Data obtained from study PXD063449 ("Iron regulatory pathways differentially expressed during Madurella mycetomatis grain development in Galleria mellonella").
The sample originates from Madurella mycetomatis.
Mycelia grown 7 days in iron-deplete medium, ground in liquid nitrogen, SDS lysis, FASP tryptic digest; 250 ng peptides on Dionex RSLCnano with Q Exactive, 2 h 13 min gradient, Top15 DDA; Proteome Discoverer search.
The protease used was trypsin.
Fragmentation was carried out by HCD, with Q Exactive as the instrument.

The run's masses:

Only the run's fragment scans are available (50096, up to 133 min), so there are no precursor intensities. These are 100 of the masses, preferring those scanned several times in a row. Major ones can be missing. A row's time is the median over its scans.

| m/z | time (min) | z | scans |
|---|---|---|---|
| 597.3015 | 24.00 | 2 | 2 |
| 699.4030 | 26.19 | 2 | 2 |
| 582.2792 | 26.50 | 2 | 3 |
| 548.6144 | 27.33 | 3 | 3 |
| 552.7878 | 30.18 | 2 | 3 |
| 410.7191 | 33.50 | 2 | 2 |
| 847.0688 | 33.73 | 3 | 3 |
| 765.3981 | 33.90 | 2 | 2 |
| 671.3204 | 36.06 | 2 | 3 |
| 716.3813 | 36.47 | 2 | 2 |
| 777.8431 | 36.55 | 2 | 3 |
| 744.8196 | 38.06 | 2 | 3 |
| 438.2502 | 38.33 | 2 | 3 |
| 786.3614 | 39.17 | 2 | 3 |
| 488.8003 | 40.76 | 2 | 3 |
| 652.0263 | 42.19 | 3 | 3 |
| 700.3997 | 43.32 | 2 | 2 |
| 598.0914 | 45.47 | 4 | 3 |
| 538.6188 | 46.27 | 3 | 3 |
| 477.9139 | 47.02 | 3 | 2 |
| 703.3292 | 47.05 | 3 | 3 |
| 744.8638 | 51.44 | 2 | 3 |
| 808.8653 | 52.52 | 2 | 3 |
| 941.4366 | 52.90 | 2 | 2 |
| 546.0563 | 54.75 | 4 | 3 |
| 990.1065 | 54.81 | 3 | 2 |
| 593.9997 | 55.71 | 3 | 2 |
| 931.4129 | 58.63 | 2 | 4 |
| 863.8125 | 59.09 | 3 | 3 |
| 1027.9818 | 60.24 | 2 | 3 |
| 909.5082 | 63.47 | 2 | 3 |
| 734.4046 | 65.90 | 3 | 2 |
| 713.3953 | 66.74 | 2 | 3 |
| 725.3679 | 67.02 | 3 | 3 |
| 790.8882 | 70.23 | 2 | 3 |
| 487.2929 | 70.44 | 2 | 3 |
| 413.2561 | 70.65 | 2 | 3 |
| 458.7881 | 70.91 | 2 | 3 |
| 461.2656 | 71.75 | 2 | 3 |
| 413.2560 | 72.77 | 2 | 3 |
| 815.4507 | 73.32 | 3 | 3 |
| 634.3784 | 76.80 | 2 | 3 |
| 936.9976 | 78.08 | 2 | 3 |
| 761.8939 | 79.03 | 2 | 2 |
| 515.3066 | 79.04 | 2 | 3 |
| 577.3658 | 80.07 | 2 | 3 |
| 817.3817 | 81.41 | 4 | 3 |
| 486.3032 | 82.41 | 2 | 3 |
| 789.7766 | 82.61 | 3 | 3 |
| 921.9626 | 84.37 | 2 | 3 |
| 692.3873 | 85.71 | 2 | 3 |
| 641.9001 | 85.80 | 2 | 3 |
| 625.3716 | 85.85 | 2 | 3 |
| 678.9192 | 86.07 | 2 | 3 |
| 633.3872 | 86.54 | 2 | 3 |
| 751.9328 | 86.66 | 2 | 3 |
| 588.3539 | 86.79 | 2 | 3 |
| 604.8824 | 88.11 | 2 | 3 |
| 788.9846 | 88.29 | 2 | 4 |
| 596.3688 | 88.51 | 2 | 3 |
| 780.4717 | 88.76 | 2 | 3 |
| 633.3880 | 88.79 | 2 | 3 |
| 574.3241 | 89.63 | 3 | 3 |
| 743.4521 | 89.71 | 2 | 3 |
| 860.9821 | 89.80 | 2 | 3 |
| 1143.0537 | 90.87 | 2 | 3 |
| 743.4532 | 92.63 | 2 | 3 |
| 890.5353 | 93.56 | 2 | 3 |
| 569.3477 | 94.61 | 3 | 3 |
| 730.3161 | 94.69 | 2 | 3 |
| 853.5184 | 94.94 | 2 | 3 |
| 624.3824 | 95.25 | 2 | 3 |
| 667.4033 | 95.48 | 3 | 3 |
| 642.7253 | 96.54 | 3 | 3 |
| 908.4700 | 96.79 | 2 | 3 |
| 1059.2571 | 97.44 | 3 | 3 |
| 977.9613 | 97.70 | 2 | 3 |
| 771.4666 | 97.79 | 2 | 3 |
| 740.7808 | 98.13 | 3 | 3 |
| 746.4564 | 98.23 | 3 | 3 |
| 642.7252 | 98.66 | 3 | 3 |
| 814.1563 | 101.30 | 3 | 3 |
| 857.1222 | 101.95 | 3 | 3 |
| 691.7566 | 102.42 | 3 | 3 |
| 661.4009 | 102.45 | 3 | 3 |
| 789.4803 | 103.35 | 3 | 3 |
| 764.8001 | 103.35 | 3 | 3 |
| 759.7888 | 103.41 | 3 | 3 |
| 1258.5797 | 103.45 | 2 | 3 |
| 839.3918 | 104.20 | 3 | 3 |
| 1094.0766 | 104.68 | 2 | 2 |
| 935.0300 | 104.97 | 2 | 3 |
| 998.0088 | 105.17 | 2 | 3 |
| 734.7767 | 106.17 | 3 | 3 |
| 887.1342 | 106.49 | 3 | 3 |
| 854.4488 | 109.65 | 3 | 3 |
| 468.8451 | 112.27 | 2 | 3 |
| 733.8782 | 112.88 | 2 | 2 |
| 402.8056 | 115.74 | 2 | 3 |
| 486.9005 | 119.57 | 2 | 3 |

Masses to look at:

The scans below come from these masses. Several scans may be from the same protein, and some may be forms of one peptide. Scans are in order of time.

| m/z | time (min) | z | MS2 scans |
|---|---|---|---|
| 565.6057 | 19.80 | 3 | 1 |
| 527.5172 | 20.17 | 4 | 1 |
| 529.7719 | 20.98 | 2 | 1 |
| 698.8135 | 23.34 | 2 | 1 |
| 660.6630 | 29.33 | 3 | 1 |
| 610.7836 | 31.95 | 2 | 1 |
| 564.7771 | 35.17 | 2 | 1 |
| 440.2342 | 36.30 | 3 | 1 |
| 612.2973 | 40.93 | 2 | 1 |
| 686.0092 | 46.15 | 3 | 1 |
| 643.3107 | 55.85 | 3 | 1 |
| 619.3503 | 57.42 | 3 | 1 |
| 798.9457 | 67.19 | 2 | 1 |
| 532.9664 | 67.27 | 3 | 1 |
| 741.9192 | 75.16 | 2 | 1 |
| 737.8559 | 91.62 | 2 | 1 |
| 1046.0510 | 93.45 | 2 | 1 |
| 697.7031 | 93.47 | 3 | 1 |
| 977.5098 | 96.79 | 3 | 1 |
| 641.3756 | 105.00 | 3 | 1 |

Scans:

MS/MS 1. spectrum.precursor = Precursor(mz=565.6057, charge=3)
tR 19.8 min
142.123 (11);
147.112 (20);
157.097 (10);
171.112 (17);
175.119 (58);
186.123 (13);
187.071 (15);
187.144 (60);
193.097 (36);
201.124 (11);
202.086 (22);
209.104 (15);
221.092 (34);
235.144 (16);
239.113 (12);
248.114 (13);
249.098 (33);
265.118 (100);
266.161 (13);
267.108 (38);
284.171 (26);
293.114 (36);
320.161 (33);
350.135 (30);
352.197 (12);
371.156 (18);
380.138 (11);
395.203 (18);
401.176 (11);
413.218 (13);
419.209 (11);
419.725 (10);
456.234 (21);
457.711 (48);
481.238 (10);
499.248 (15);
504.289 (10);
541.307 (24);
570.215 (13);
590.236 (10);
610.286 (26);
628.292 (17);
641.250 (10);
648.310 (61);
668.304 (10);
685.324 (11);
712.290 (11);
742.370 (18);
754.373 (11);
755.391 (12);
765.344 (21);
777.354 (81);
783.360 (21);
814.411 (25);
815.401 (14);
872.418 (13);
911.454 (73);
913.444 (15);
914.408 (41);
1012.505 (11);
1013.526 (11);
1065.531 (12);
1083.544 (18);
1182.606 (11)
Putative peptide: YEGYVATPSADKEHK, probability 99%
Source protein: Protein AIM2 (MMYC01_200887, A0A175WG84)
Peak identities: y1 (147.112); a2 (265.118); y2-H2O (266.161); y2 (284.171); b2 (293.114); y5-NH3(2+) (320.161); b3 (350.135); internal PSAD (371.156); y3-H2O (395.203); y3 (413.218); y8(2+) (456.234); internal PSADK (499.248); y4 (541.307); internal PSADKE (628.292); y7 (814.411); y8 (911.454); y9 (1012.505); y10-H2O (1065.531); y10 (1083.544); y11 (1182.606)

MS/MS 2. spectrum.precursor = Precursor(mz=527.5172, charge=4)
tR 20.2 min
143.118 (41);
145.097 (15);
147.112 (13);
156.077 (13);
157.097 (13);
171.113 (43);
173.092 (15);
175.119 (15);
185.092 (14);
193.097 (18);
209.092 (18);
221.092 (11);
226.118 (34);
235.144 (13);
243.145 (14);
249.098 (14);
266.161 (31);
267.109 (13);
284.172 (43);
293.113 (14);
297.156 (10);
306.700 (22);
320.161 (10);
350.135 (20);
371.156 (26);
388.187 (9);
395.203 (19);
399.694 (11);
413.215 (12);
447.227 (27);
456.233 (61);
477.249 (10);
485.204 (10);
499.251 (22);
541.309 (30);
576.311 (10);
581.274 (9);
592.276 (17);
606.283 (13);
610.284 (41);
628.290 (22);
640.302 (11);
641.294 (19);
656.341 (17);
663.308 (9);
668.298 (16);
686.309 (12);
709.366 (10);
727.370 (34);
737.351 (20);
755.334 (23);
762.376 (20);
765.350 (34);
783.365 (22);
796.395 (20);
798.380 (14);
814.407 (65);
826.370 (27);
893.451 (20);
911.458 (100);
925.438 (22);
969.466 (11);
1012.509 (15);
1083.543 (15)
Compared with scan 1, this peptide measures about 412.24 Da heavier. Recurring here: scan 1's y2, y3, y4, y7, y8, y8(2+), y9 and y10. Moved by the same mass: scan 1's b3 to 762.376 (b7 here).
Putative peptide: VANKYEGYVATPSADKEHK, probability 99%
Source protein: Protein AIM2 (MMYC01_200887, A0A175WG84)
Peak identities: a2 (143.118); internal AT-CO (145.097); y1 (147.112); internal PS-CO (157.097); b2 (171.113); internal AT (173.092); internal PS (185.092); internal GY-CO (193.097); internal GY (221.092); internal NK (243.145); internal EH-H2O (249.098); y2-H2O (266.161); internal EH (267.109); y2 (284.172); internal YE (293.113); y5-NH3(2+) (320.161); internal YEG (350.135); internal PSAD (371.156); y3-H2O (395.203); y3 (413.215); y8-H2O(2+) (447.227); y8(2+) (456.233); internal ANKY (477.249); internal PSADK (499.251); y4 (541.309); b5 (576.311); internal PSADKE (628.290); y5 (656.341); y6-H2O (709.366); y6 (727.370); b7 (762.376); y7-H2O (796.395); y7 (814.407); y8-H2O (893.451); y8 (911.458); b8 (925.438); y9 (1012.509); y10 (1083.543)

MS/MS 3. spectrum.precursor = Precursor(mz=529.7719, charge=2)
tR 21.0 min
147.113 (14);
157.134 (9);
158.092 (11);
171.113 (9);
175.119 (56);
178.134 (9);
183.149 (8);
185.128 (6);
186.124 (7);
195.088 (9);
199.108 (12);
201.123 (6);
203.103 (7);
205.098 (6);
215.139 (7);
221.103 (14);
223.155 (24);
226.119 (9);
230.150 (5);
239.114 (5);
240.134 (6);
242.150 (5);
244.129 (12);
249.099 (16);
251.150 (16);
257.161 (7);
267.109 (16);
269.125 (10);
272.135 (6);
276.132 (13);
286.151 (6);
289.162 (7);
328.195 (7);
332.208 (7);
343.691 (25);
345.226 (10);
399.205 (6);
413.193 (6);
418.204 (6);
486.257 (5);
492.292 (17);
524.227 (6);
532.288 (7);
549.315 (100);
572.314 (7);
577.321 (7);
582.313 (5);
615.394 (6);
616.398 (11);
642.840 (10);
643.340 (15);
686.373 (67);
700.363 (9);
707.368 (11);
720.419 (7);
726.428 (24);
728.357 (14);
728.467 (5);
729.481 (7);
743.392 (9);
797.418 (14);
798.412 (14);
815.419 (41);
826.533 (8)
Putative peptide: SGVEHGFAVR, probability 99%
Source protein: Protein AIM2 (MMYC01_200887, A0A175WG84)
Peak identities: y1-NH3 (158.092); internal AV (171.113); y1 (175.119); internal HG (195.088); internal GF (205.098); b3-H2O (226.119); internal EH-CO (239.114); b3 (244.129); internal EH-H2O (249.099); y2-NH3 (257.161); internal EH (267.109); internal GFA (276.132); y3-NH3 (328.195); y6(2+) (343.691); y3 (345.226); y7-H2O(2+) (399.205); internal HGFA (413.193); y9(2+) (486.257); y4 (492.292); y5-NH3 (532.288); y5 (549.315); y6 (686.373); y7 (815.419)

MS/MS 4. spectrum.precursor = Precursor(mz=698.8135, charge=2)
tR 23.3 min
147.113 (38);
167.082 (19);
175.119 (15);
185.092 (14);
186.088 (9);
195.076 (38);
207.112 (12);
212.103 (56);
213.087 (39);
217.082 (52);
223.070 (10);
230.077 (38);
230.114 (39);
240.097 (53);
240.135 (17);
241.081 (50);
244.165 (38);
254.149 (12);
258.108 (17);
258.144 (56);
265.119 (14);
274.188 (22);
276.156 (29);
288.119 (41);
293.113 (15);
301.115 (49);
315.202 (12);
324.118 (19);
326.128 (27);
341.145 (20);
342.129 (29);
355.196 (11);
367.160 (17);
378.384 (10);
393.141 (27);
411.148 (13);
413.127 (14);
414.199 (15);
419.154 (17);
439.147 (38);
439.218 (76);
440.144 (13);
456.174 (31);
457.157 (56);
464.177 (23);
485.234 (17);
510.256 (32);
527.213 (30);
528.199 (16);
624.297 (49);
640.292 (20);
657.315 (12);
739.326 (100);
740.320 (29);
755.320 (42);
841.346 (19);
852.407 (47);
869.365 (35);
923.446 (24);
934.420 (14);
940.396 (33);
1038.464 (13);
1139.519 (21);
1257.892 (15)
Putative peptide: QETDAIDNAYEK, probability 99%
Source protein: V-type proton ATPase subunit E (MMYC01_210059, A0A175VQJ7)
Peak identities: y1 (147.113); internal NA (186.088); internal TD (217.082); internal DN (230.077); a2 (230.114); b2-H2O (240.097); b2-NH3 (241.081); b2 (258.108); y2-H2O (258.144); internal YE-CO (265.119); y2 (276.156); internal TDA (288.119); internal YE (293.113); internal DNA (301.115); b3-H2O (341.145); b3-NH3 (342.129); internal AIDN (414.199); y3 (439.218); b4-H2O (456.174); b4-NH3 (457.157); internal DNAY (464.177); y4 (510.256); b5-H2O (527.213); b5-NH3 (528.199); y5 (624.297); b6-H2O (640.292); y6 (739.326); b7-H2O (755.320); y7 (852.407); b8-H2O (869.365); y8 (923.446); b9-H2O (940.396); y9 (1038.464); y10 (1139.519)

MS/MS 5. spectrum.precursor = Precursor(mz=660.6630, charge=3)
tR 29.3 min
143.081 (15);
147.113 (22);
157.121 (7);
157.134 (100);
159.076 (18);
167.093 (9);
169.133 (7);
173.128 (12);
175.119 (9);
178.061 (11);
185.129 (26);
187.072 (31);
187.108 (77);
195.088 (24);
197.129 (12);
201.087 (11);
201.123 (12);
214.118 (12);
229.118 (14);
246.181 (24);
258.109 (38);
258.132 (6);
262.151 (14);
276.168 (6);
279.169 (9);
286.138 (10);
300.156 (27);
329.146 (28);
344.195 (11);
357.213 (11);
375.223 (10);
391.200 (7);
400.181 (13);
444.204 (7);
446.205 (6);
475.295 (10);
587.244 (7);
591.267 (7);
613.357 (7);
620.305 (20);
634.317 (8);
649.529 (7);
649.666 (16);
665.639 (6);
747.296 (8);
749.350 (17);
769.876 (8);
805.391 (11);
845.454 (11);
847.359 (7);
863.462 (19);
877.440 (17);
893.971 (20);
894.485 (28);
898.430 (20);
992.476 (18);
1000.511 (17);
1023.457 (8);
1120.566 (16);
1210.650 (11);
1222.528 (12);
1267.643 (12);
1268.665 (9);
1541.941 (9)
Putative peptide: AIDAAAAEFKDKEGGMEVK, probability 99%
Source protein: V-type proton ATPase subunit E (MMYC01_210059, A0A175VQJ7)
Peak identities: y1 (147.113); a2 (157.134); b2 (185.129); internal AAA (214.118); y2 (246.181); internal DAA (258.109); b3 (300.156); internal DAAA (329.146); y3-H2O (357.213); y3 (375.223); internal FKD (391.200); y6 (620.305); y11(2+) (634.317); y7 (749.350); y14(2+) (769.876); y15(2+) (805.391); y8 (877.440); y17(2+) (898.430); y9 (992.476); y10 (1120.566); y11 (1267.643)

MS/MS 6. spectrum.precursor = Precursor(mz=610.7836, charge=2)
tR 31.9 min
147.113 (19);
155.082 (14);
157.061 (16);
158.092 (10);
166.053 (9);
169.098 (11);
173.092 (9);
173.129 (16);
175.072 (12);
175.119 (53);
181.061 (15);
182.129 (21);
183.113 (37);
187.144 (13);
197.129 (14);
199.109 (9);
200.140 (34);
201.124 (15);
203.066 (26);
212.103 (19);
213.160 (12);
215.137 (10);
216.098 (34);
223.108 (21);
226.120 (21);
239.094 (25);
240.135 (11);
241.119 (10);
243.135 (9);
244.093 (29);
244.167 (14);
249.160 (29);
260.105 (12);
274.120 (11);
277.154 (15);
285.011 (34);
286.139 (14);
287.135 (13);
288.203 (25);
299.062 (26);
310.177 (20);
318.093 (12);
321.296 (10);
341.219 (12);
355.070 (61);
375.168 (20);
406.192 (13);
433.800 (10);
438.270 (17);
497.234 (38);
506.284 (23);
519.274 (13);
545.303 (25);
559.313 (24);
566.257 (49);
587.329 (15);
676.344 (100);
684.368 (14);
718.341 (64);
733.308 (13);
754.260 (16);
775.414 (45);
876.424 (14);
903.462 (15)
Putative peptide: SDDQVMQELR, probability 99%
Source protein: V-type proton ATPase subunit E (MMYC01_210059, A0A175VQJ7)
Peak identities: y1-NH3 (158.092); a2 (175.072); y1 (175.119); b2 (203.066); y2 (288.203); b3 (318.093); y4 (545.303); y5 (676.344); y6 (775.414); y7 (903.462)

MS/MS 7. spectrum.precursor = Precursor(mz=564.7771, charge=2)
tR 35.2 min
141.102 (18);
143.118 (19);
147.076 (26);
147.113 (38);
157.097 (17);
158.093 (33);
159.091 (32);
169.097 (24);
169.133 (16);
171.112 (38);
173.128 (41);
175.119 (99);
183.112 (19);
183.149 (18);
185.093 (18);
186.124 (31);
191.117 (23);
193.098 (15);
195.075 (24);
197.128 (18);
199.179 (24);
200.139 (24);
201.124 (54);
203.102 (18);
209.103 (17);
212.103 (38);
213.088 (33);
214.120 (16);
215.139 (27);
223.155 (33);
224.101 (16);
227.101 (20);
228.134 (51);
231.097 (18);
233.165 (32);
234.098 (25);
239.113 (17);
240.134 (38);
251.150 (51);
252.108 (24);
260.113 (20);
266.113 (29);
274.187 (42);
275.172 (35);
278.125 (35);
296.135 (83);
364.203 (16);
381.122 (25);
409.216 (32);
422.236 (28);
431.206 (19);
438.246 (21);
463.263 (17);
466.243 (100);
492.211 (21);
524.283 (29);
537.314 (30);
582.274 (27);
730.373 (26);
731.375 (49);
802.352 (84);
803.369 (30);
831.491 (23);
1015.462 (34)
Putative peptide: IGGVGYC[+57.0215]FGAK, probability 99%
Source protein: Protein AIM2 (MMYC01_200887, A0A175WG84)
Peak identities: a2 (143.118); y1 (147.113); b2 (171.112); a3 (200.139); y2-NH3 (201.124); b3 (228.134); y3 (275.172); internal GYC[+57.0215] (381.122); y4 (422.236); y5 (582.274); y7 (802.352); y10 (1015.462)

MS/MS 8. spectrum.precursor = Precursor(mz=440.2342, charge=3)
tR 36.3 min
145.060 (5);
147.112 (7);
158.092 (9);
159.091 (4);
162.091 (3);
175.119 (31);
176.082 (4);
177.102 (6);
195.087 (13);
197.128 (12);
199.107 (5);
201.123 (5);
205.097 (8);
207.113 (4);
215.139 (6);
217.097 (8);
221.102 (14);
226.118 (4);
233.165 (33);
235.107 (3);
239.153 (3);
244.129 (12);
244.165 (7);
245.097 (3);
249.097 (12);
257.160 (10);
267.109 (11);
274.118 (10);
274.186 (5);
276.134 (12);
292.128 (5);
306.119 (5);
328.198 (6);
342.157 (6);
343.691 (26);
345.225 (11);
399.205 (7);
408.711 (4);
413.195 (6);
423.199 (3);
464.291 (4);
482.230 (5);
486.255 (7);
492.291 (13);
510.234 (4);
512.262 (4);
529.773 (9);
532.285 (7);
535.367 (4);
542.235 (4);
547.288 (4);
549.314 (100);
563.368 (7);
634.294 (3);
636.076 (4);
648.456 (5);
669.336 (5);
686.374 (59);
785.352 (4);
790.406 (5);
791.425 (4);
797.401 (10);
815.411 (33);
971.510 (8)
Compared with scan 3, the neutral mass is about 260.15 Da heavier. The peaks in common include scan 3's y1, y3, y4, y5, y6, y6(2+), y7 and y9(2+).
Putative peptide: LFSGVEHGFAVR, probability 99%
Source protein: Protein AIM2 (MMYC01_200887, A0A175WG84)
Peak identities: internal SG (145.060); y1-NH3 (158.092); y1 (175.119); internal GF-CO (177.102); internal HG (195.087); internal GF (205.097); internal FS-CO (207.113); internal FS-H2O (217.097); internal SGV-H2O (226.118); a2 (233.165); internal FS (235.107); internal SGV (244.129); internal EH-H2O (249.097); y2-NH3 (257.160); internal EH (267.109); internal FSG-H2O (274.118); y2 (274.186); internal GFA (276.134); internal FSG (292.128); y3-NH3 (328.198); internal HGF (342.157); y6(2+) (343.691); y3 (345.225); y7-H2O(2+) (399.205); internal HGFA (413.195); internal GVEH (423.199); y9(2+) (486.255); y4 (492.291); y10(2+) (529.773); y5-NH3 (532.285); y5 (549.314); y6 (686.374); y7-H2O (797.401); y7 (815.411); y9 (971.510)

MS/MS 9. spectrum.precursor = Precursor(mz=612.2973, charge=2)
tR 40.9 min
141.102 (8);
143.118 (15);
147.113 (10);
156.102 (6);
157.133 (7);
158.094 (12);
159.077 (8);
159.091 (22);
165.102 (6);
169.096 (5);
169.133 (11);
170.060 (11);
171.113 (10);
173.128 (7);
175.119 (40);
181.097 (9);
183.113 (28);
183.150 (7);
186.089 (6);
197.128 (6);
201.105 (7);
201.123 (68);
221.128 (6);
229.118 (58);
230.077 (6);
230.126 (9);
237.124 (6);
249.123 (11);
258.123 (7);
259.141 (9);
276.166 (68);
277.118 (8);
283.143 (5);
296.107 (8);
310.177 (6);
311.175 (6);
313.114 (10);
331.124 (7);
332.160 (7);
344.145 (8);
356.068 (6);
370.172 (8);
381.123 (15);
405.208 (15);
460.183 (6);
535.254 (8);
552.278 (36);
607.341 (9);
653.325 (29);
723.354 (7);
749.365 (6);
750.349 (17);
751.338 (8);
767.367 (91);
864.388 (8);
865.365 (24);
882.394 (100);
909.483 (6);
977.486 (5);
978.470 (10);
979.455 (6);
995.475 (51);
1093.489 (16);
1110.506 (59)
Putative peptide: IDIDNTFETR, probability 99%
Source protein: V-type proton ATPase subunit E (MMYC01_210059, A0A175VQJ7)
Peak identities: y1-NH3 (158.094); y1 (175.119); a2 (201.123); internal TF-CO (221.128); b2 (229.118); internal DN (230.077); internal TF (249.123); y2-NH3 (259.141); y2 (276.166); internal FE (277.118); internal DNT-H2O (313.114); internal DNT (331.124); internal DID (344.145); y3 (405.208); y4-NH3 (535.254); y4 (552.278); y5 (653.325); y6 (767.367); y7-H2O (864.388); y7-NH3 (865.365); y7 (882.394); y8 (995.475); y9 (1110.506)

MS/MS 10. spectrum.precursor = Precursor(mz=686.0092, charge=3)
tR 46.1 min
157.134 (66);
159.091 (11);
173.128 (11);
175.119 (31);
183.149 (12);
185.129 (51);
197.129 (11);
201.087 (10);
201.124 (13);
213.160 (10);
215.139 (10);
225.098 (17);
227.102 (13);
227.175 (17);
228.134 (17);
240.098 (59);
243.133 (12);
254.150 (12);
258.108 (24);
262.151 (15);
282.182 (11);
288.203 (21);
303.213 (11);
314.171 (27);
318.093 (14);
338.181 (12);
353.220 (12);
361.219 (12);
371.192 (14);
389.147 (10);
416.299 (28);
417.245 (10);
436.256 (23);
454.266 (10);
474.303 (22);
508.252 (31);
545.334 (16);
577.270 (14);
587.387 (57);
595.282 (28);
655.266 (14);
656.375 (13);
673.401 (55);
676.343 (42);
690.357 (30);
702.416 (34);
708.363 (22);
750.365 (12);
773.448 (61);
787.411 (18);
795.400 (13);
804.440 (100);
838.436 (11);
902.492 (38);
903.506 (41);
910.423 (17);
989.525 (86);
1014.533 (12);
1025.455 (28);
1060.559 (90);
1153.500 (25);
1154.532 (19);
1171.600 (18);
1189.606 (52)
Putative peptide: [+42.0106]-SQIHSLSDDQVMQELRK, probability 99%
Source protein: V-type proton ATPase subunit E (MMYC01_210059, A0A175VQJ7)
Peak identities: b2-H2O (240.098); b2 (258.108); y2 (303.213); internal SDD (318.093); internal IHS (338.181); b3 (371.192); internal MQE (389.147); y3 (416.299); b4 (508.252); y4 (545.334); b10(2+) (577.270); b5 (595.282); y5-NH3 (656.375); y5 (673.401); b6-H2O (690.357); b6 (708.363); y6-NH3 (787.411); b7 (795.400); y6 (804.440); y7 (903.506); b8 (910.423); y8-NH3 (1014.533); b9 (1025.455); b10 (1153.500)

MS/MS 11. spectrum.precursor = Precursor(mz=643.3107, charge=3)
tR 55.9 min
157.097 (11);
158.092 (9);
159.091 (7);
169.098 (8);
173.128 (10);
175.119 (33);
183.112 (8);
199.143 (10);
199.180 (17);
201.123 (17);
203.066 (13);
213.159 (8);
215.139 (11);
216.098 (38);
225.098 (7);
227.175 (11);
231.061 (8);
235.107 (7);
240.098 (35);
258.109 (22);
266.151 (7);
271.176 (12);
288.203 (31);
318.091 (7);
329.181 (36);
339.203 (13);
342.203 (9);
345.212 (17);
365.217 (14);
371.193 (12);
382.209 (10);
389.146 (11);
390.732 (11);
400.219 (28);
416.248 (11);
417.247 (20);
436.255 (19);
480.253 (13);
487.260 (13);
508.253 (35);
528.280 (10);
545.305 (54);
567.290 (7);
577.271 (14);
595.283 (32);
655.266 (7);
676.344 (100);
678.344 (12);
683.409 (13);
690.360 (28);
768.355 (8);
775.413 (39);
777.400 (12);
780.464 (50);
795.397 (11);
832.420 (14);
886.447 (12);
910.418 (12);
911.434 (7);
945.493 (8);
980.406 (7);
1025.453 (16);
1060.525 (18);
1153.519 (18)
Against scan 10, the neutral mass is about 128.10 Da lighter. Recurring here: scan 10's b2, b3, b4, b5, b7, b8, b9 and b10. Moved by the same mass: that scan's y2 to 175.119 (y1 here), y3 to 288.203 (y2 here), y4 to 417.247 (y3 here), y5 to 545.305 (y4 here), y6 to 676.344 (y5 here).
Putative peptide: [+42.0106]-SQIHSLSDDQVMQELR, probability 99%
Source protein: V-type proton ATPase subunit E (MMYC01_210059, A0A175VQJ7)
Peak identities: y1-NH3 (158.092); internal SL-CO (173.128); y1 (175.119); internal SL-H2O (183.112); internal SL (201.123); internal SD (203.066); internal HS (225.098); internal DD (231.061); b2-H2O (240.098); b2 (258.109); y2-NH3 (271.176); y2 (288.203); internal SDD (318.091); b3 (371.193); internal MQE (389.146); y3-NH3 (400.219); y3 (417.247); a4 (480.253); b4 (508.253); y4-NH3 (528.280); y4 (545.305); a5 (567.290); b5 (595.283); y5 (676.344); b6-H2O (690.360); y6 (775.413); b7 (795.397); y7-NH3 (886.447); b8 (910.418); b9 (1025.453); b10 (1153.519)
Looks chimeric with: GVLSFPPAVAPTK [z=2] - b2 (157.097); y3 (345.212); y4 (416.248); y7 (683.409); y8 (780.464)

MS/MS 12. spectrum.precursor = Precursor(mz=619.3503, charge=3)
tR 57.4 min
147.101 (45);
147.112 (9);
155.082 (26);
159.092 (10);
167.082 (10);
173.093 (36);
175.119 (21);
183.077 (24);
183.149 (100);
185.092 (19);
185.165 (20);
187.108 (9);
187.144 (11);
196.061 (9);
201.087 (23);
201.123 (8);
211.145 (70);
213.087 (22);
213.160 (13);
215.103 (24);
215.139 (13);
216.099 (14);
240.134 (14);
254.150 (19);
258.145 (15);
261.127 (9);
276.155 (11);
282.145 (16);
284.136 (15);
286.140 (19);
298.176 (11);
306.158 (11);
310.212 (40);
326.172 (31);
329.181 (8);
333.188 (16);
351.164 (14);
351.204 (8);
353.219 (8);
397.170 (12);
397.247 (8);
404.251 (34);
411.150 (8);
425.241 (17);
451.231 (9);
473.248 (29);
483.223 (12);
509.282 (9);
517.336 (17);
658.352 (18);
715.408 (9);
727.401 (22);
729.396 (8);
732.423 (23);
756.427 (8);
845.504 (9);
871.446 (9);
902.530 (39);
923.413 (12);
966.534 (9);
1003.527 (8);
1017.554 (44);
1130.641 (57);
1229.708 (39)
Putative peptide: EAVDPIVIDGINTLKEK at M+2, probability 99%
Source protein: Protein AIM2 (MMYC01_200887, A0A175WG84)
Peak identities: y1 (147.112); a2 (173.093); b2-H2O (183.077); b2 (201.087); y2-H2O (258.145); y2 (276.155); b3-H2O (282.145); internal AVD (286.140); internal PIV (310.212); internal DPI (326.172); internal INT (329.181); b4-H2O (397.170); y3 (404.251); internal VDPI (425.241); y9(2+) (509.282); y4 (517.336); y6 (732.423); y7 (845.504); y8 (902.530); y9 (1017.554); y10 (1130.641); y11 (1229.708)

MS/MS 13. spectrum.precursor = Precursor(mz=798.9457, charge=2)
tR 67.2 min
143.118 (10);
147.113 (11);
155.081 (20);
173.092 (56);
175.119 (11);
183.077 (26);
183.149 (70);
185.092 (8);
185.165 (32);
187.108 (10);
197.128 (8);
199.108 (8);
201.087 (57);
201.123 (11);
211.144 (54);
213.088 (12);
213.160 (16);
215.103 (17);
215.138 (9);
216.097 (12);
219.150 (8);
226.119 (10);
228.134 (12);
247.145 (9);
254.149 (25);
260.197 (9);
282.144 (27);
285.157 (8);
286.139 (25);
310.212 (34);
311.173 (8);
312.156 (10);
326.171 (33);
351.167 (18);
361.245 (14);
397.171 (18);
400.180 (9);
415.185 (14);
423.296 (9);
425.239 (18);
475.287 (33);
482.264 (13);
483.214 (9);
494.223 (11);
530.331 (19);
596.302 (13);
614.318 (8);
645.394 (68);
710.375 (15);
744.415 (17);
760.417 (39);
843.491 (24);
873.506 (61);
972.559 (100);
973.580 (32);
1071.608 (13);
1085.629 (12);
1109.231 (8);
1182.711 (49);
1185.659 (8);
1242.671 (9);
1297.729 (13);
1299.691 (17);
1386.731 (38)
Putative peptide: EAVDPIVIDGINTLK, probability 99%
Source protein: Protein AIM2 (MMYC01_200887, A0A175WG84)
Peak identities: y1 (147.113); a2 (173.092); b2-H2O (183.077); internal PI-CO (183.149); internal DP-CO (185.092); internal IV-CO (185.165); internal VD-CO (187.108); internal TL-H2O (197.128); b2 (201.087); internal PI (211.144); internal DP (213.088); internal IV (213.160); internal VD (215.103); internal TL (215.138); internal NT (216.097); internal IN (228.134); y2 (260.197); b3-H2O (282.144); internal GIN (285.157); internal AVD (286.139); internal PIV (310.212); internal VDP (312.156); internal DPI (326.171); y3 (361.245); b4-H2O (397.171); internal DGIN (400.180); b4 (415.185); internal PIVI (423.296); internal VDPI (425.239); y4 (475.287); b5-H2O (494.223); y6 (645.394); y7 (760.417); y8 (873.506); y9 (972.559); y11 (1182.711); y12 (1297.729)

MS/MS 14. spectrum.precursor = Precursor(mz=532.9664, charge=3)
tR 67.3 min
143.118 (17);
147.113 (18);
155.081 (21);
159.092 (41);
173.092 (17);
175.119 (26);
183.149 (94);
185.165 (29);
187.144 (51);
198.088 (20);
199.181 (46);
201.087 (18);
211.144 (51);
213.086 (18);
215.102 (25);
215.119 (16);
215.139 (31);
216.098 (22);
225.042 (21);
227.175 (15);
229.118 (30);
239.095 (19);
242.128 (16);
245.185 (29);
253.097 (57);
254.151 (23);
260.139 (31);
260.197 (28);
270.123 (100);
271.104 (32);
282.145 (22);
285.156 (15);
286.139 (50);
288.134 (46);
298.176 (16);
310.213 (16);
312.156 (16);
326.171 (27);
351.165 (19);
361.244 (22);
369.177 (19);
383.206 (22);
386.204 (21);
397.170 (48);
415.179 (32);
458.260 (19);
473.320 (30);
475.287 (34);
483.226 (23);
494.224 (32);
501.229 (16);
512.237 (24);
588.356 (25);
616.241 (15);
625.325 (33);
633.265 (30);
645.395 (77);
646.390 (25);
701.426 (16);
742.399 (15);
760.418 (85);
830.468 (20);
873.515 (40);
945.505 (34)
Same neutral mass as scan 13, in a different charge state and at about the same time. Shared peaks include that scan's b4, y1, y2, y3, y4, y6, y7 and y8.
Putative peptide: EAVDPIVIDGINTLK, probability 99%
Source protein: Protein AIM2 (MMYC01_200887, A0A175WG84)
Peak identities: y1 (147.113); a2 (173.092); b2 (201.087); y2 (260.197); b3-H2O (282.145); internal GIN (285.156); internal AVD (286.139); internal PIV (310.213); internal VDP (312.156); internal DPI (326.171); y3 (361.244); internal GINT (386.204); b4-H2O (397.170); b4 (415.179); y4-NH3 (458.260); y4 (475.287); b5-H2O (494.224); b5 (512.237); b6 (625.325); y6 (645.395); y7-H2O (742.399); y7 (760.418); y8 (873.515)

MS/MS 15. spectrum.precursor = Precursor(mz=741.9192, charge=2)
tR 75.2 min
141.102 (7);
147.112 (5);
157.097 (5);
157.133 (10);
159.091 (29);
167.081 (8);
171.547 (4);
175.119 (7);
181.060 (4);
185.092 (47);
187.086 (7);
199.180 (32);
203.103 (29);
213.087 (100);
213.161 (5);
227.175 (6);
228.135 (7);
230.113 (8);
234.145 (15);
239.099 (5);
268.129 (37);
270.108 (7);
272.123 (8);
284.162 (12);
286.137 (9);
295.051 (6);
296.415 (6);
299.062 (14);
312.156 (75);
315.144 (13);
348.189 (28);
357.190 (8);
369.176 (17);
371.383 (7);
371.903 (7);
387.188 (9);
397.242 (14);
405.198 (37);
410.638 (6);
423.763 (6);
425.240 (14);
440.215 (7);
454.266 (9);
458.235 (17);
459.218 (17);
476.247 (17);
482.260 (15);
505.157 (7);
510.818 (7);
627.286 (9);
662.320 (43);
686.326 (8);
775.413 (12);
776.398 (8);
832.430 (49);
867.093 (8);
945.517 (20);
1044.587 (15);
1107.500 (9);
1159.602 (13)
Putative peptide: LIPDVIGIWQNSK, probability 99%
Source protein: Protein AIM2 (MMYC01_200887, A0A175WG84)
Peak identities: y1 (147.112); imm. W (159.091); a2 (199.180); b2 (227.175); y2 (234.145); internal PDV (312.156); y3 (348.189); internal GIW (357.190); internal IPDV (425.240); y4-H2O (458.235); y4-NH3 (459.218); y4 (476.247); internal PDVIG (482.260); y5 (662.320); y6 (775.413); y7 (832.430); y8 (945.517); y9 (1044.587); y10 (1159.602)

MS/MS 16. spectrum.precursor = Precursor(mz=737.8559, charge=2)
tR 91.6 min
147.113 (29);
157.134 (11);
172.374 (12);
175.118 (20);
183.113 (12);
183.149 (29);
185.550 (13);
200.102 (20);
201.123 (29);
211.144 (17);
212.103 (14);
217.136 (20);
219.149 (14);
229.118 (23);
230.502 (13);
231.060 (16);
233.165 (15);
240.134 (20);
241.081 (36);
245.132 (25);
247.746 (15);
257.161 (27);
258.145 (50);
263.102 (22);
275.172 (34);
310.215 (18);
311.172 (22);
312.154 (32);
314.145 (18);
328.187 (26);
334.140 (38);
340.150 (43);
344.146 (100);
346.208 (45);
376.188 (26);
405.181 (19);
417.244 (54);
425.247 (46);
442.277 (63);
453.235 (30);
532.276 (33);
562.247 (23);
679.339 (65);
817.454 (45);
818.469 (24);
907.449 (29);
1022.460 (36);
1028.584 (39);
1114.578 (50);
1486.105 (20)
Putative peptide: [-17.0265]-QEVLDDIFDAAQK, probability 99%
Source protein: V-type proton ATPase subunit E (MMYC01_210059, A0A175VQJ7)
Peak identities: y1 (147.113); b2 (241.081); y2-H2O (257.161); y2-NH3 (258.145); y2 (275.172); a3 (312.154); internal VLD (328.187); internal FDA (334.140); b3 (340.150); internal LDD (344.146); y3 (346.208); internal DIF (376.188); y4 (417.244); b4 (453.235); y5 (532.276); y6 (679.339); y8 (907.449)

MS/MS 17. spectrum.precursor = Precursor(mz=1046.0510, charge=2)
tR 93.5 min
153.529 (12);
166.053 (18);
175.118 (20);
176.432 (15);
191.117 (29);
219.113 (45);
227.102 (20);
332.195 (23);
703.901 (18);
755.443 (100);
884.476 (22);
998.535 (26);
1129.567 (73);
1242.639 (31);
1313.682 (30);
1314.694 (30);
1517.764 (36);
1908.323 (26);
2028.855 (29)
Putative peptide: AFILEGFAIMNEPELQIR, probability 99%
Source protein: V-type proton ATPase subunit E (MMYC01_210059, A0A175VQJ7)
Peak identities: y1 (175.118); a2 (191.117); b2 (219.113); internal EP (227.102); b3 (332.195); y6 (755.443); y7 (884.476); y8 (998.535); y9 (1129.567); y10 (1242.639); y11 (1313.682); y11+i (1314.694); y13 (1517.764)

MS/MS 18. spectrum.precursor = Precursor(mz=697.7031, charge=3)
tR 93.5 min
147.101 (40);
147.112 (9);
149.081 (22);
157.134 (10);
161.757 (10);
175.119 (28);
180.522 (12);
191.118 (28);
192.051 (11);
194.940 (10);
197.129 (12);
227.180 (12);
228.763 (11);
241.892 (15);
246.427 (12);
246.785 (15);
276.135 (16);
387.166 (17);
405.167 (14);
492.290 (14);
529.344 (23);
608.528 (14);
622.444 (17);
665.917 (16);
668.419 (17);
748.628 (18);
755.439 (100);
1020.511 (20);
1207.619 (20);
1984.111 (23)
Putative peptide: AFILEGFAIMNEPELQIR, probability 60%
Source protein: V-type proton ATPase subunit E (MMYC01_210059, A0A175VQJ7), if the peptide is right
Peak identities: y1 (175.119); a2 (191.118); internal GFA (276.135); y4 (529.344); y6 (755.439); b11 (1207.619)

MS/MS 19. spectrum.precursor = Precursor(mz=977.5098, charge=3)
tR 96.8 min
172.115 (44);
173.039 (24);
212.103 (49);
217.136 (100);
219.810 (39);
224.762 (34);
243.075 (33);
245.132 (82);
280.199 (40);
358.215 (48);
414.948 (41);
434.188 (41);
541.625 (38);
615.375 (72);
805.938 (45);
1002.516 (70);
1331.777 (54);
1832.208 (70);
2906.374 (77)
Putative peptide: MILIDQDVPGAQEYVKDTIADLLQNK, probability 60%
Source protein: DNA polymerase (MMYC01_203656, A0A175W5N3), if the peptide is right
Peak identities: a2 (217.136); b2 (245.132); b3 (358.215); y5 (615.375)

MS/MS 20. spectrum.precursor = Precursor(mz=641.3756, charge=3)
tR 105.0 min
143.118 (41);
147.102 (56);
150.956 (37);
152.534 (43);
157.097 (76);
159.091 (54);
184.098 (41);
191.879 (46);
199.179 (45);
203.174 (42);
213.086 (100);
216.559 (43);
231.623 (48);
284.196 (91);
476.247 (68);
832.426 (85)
Putative peptide: GVGILLIPDVIGIWQNSK, probability 50%
Source protein: Protein AIM2 (MMYC01_200887, A0A175WG84), if the peptide is right
Peak identities: b2 (157.097); imm. W (159.091); internal GIL (284.196); y4 (476.247); y7 (832.426)

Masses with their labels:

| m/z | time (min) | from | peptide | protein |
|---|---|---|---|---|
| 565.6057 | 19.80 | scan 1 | YEGYVATPSADKEHK | Protein AIM2 (A0A175WG84) |
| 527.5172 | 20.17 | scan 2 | VANKYEGYVATPSADKEHK | Protein AIM2 (A0A175WG84) |
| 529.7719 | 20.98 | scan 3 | SGVEHGFAVR | Protein AIM2 (A0A175WG84) |
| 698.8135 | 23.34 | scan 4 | QETDAIDNAYEK | V-type proton ATPase subunit E (A0A175VQJ7) |
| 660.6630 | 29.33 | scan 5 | AIDAAAAEFKDKEGGMEVK | V-type proton ATPase subunit E (A0A175VQJ7) |
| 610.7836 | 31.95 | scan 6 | SDDQVMQELR | V-type proton ATPase subunit E (A0A175VQJ7) |
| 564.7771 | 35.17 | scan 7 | IGGVGYC[+57.0215]FGAK | Protein AIM2 (A0A175WG84) |
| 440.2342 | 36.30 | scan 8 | LFSGVEHGFAVR | Protein AIM2 (A0A175WG84) |
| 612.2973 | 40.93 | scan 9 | IDIDNTFETR | V-type proton ATPase subunit E (A0A175VQJ7) |
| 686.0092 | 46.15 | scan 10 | [+42.0106]-SQIHSLSDDQVMQELRK | V-type proton ATPase subunit E (A0A175VQJ7) |
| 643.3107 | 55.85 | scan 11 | [+42.0106]-SQIHSLSDDQVMQELR | V-type proton ATPase subunit E (A0A175VQJ7) |
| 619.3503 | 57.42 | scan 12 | EAVDPIVIDGINTLKEK at M+2 | Protein AIM2 (A0A175WG84) |
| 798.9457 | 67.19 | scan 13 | EAVDPIVIDGINTLK | Protein AIM2 (A0A175WG84) |
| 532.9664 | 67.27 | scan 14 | EAVDPIVIDGINTLK | Protein AIM2 (A0A175WG84) |
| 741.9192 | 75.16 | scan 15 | LIPDVIGIWQNSK | Protein AIM2 (A0A175WG84) |
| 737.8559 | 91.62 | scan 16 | [-17.0265]-QEVLDDIFDAAQK | V-type proton ATPase subunit E (A0A175VQJ7) |
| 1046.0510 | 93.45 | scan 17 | AFILEGFAIMNEPELQIR | V-type proton ATPase subunit E (A0A175VQJ7) |
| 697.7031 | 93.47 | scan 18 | AFILEGFAIMNEPELQIR (uncertain) | V-type proton ATPase subunit E (A0A175VQJ7), if the peptide is right |
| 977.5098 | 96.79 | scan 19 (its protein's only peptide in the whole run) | MILIDQDVPGAQEYVKDTIADLLQNK (uncertain) | DNA polymerase (A0A175W5N3), if the peptide is right (rests on one peptide) |
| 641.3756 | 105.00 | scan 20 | GVGILLIPDVIGIWQNSK (uncertain) | Protein AIM2 (A0A175WG84), if the peptide is right |

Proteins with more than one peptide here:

- Scans 1, 2, 3, 7, 8, 12, 13, 14 and 15: 8 peptides of Protein AIM2 (MMYC01_200887, A0A175WG84). These scans cover residues 13-31, 37-49, 101-117, 123-133 and 200-211 of its 239 residues. Scan 20 may belong here too.
- Scans 4, 5, 6, 9, 10, 11, 16 and 17: 8 peptides of V-type proton ATPase subunit E (MMYC01_210059, A0A175VQJ7). These scans cover residues 2-18, 52-63, 92-104, 122-139, 151-169 and 195-204 of its 231 residues. Scan 18 may belong here too.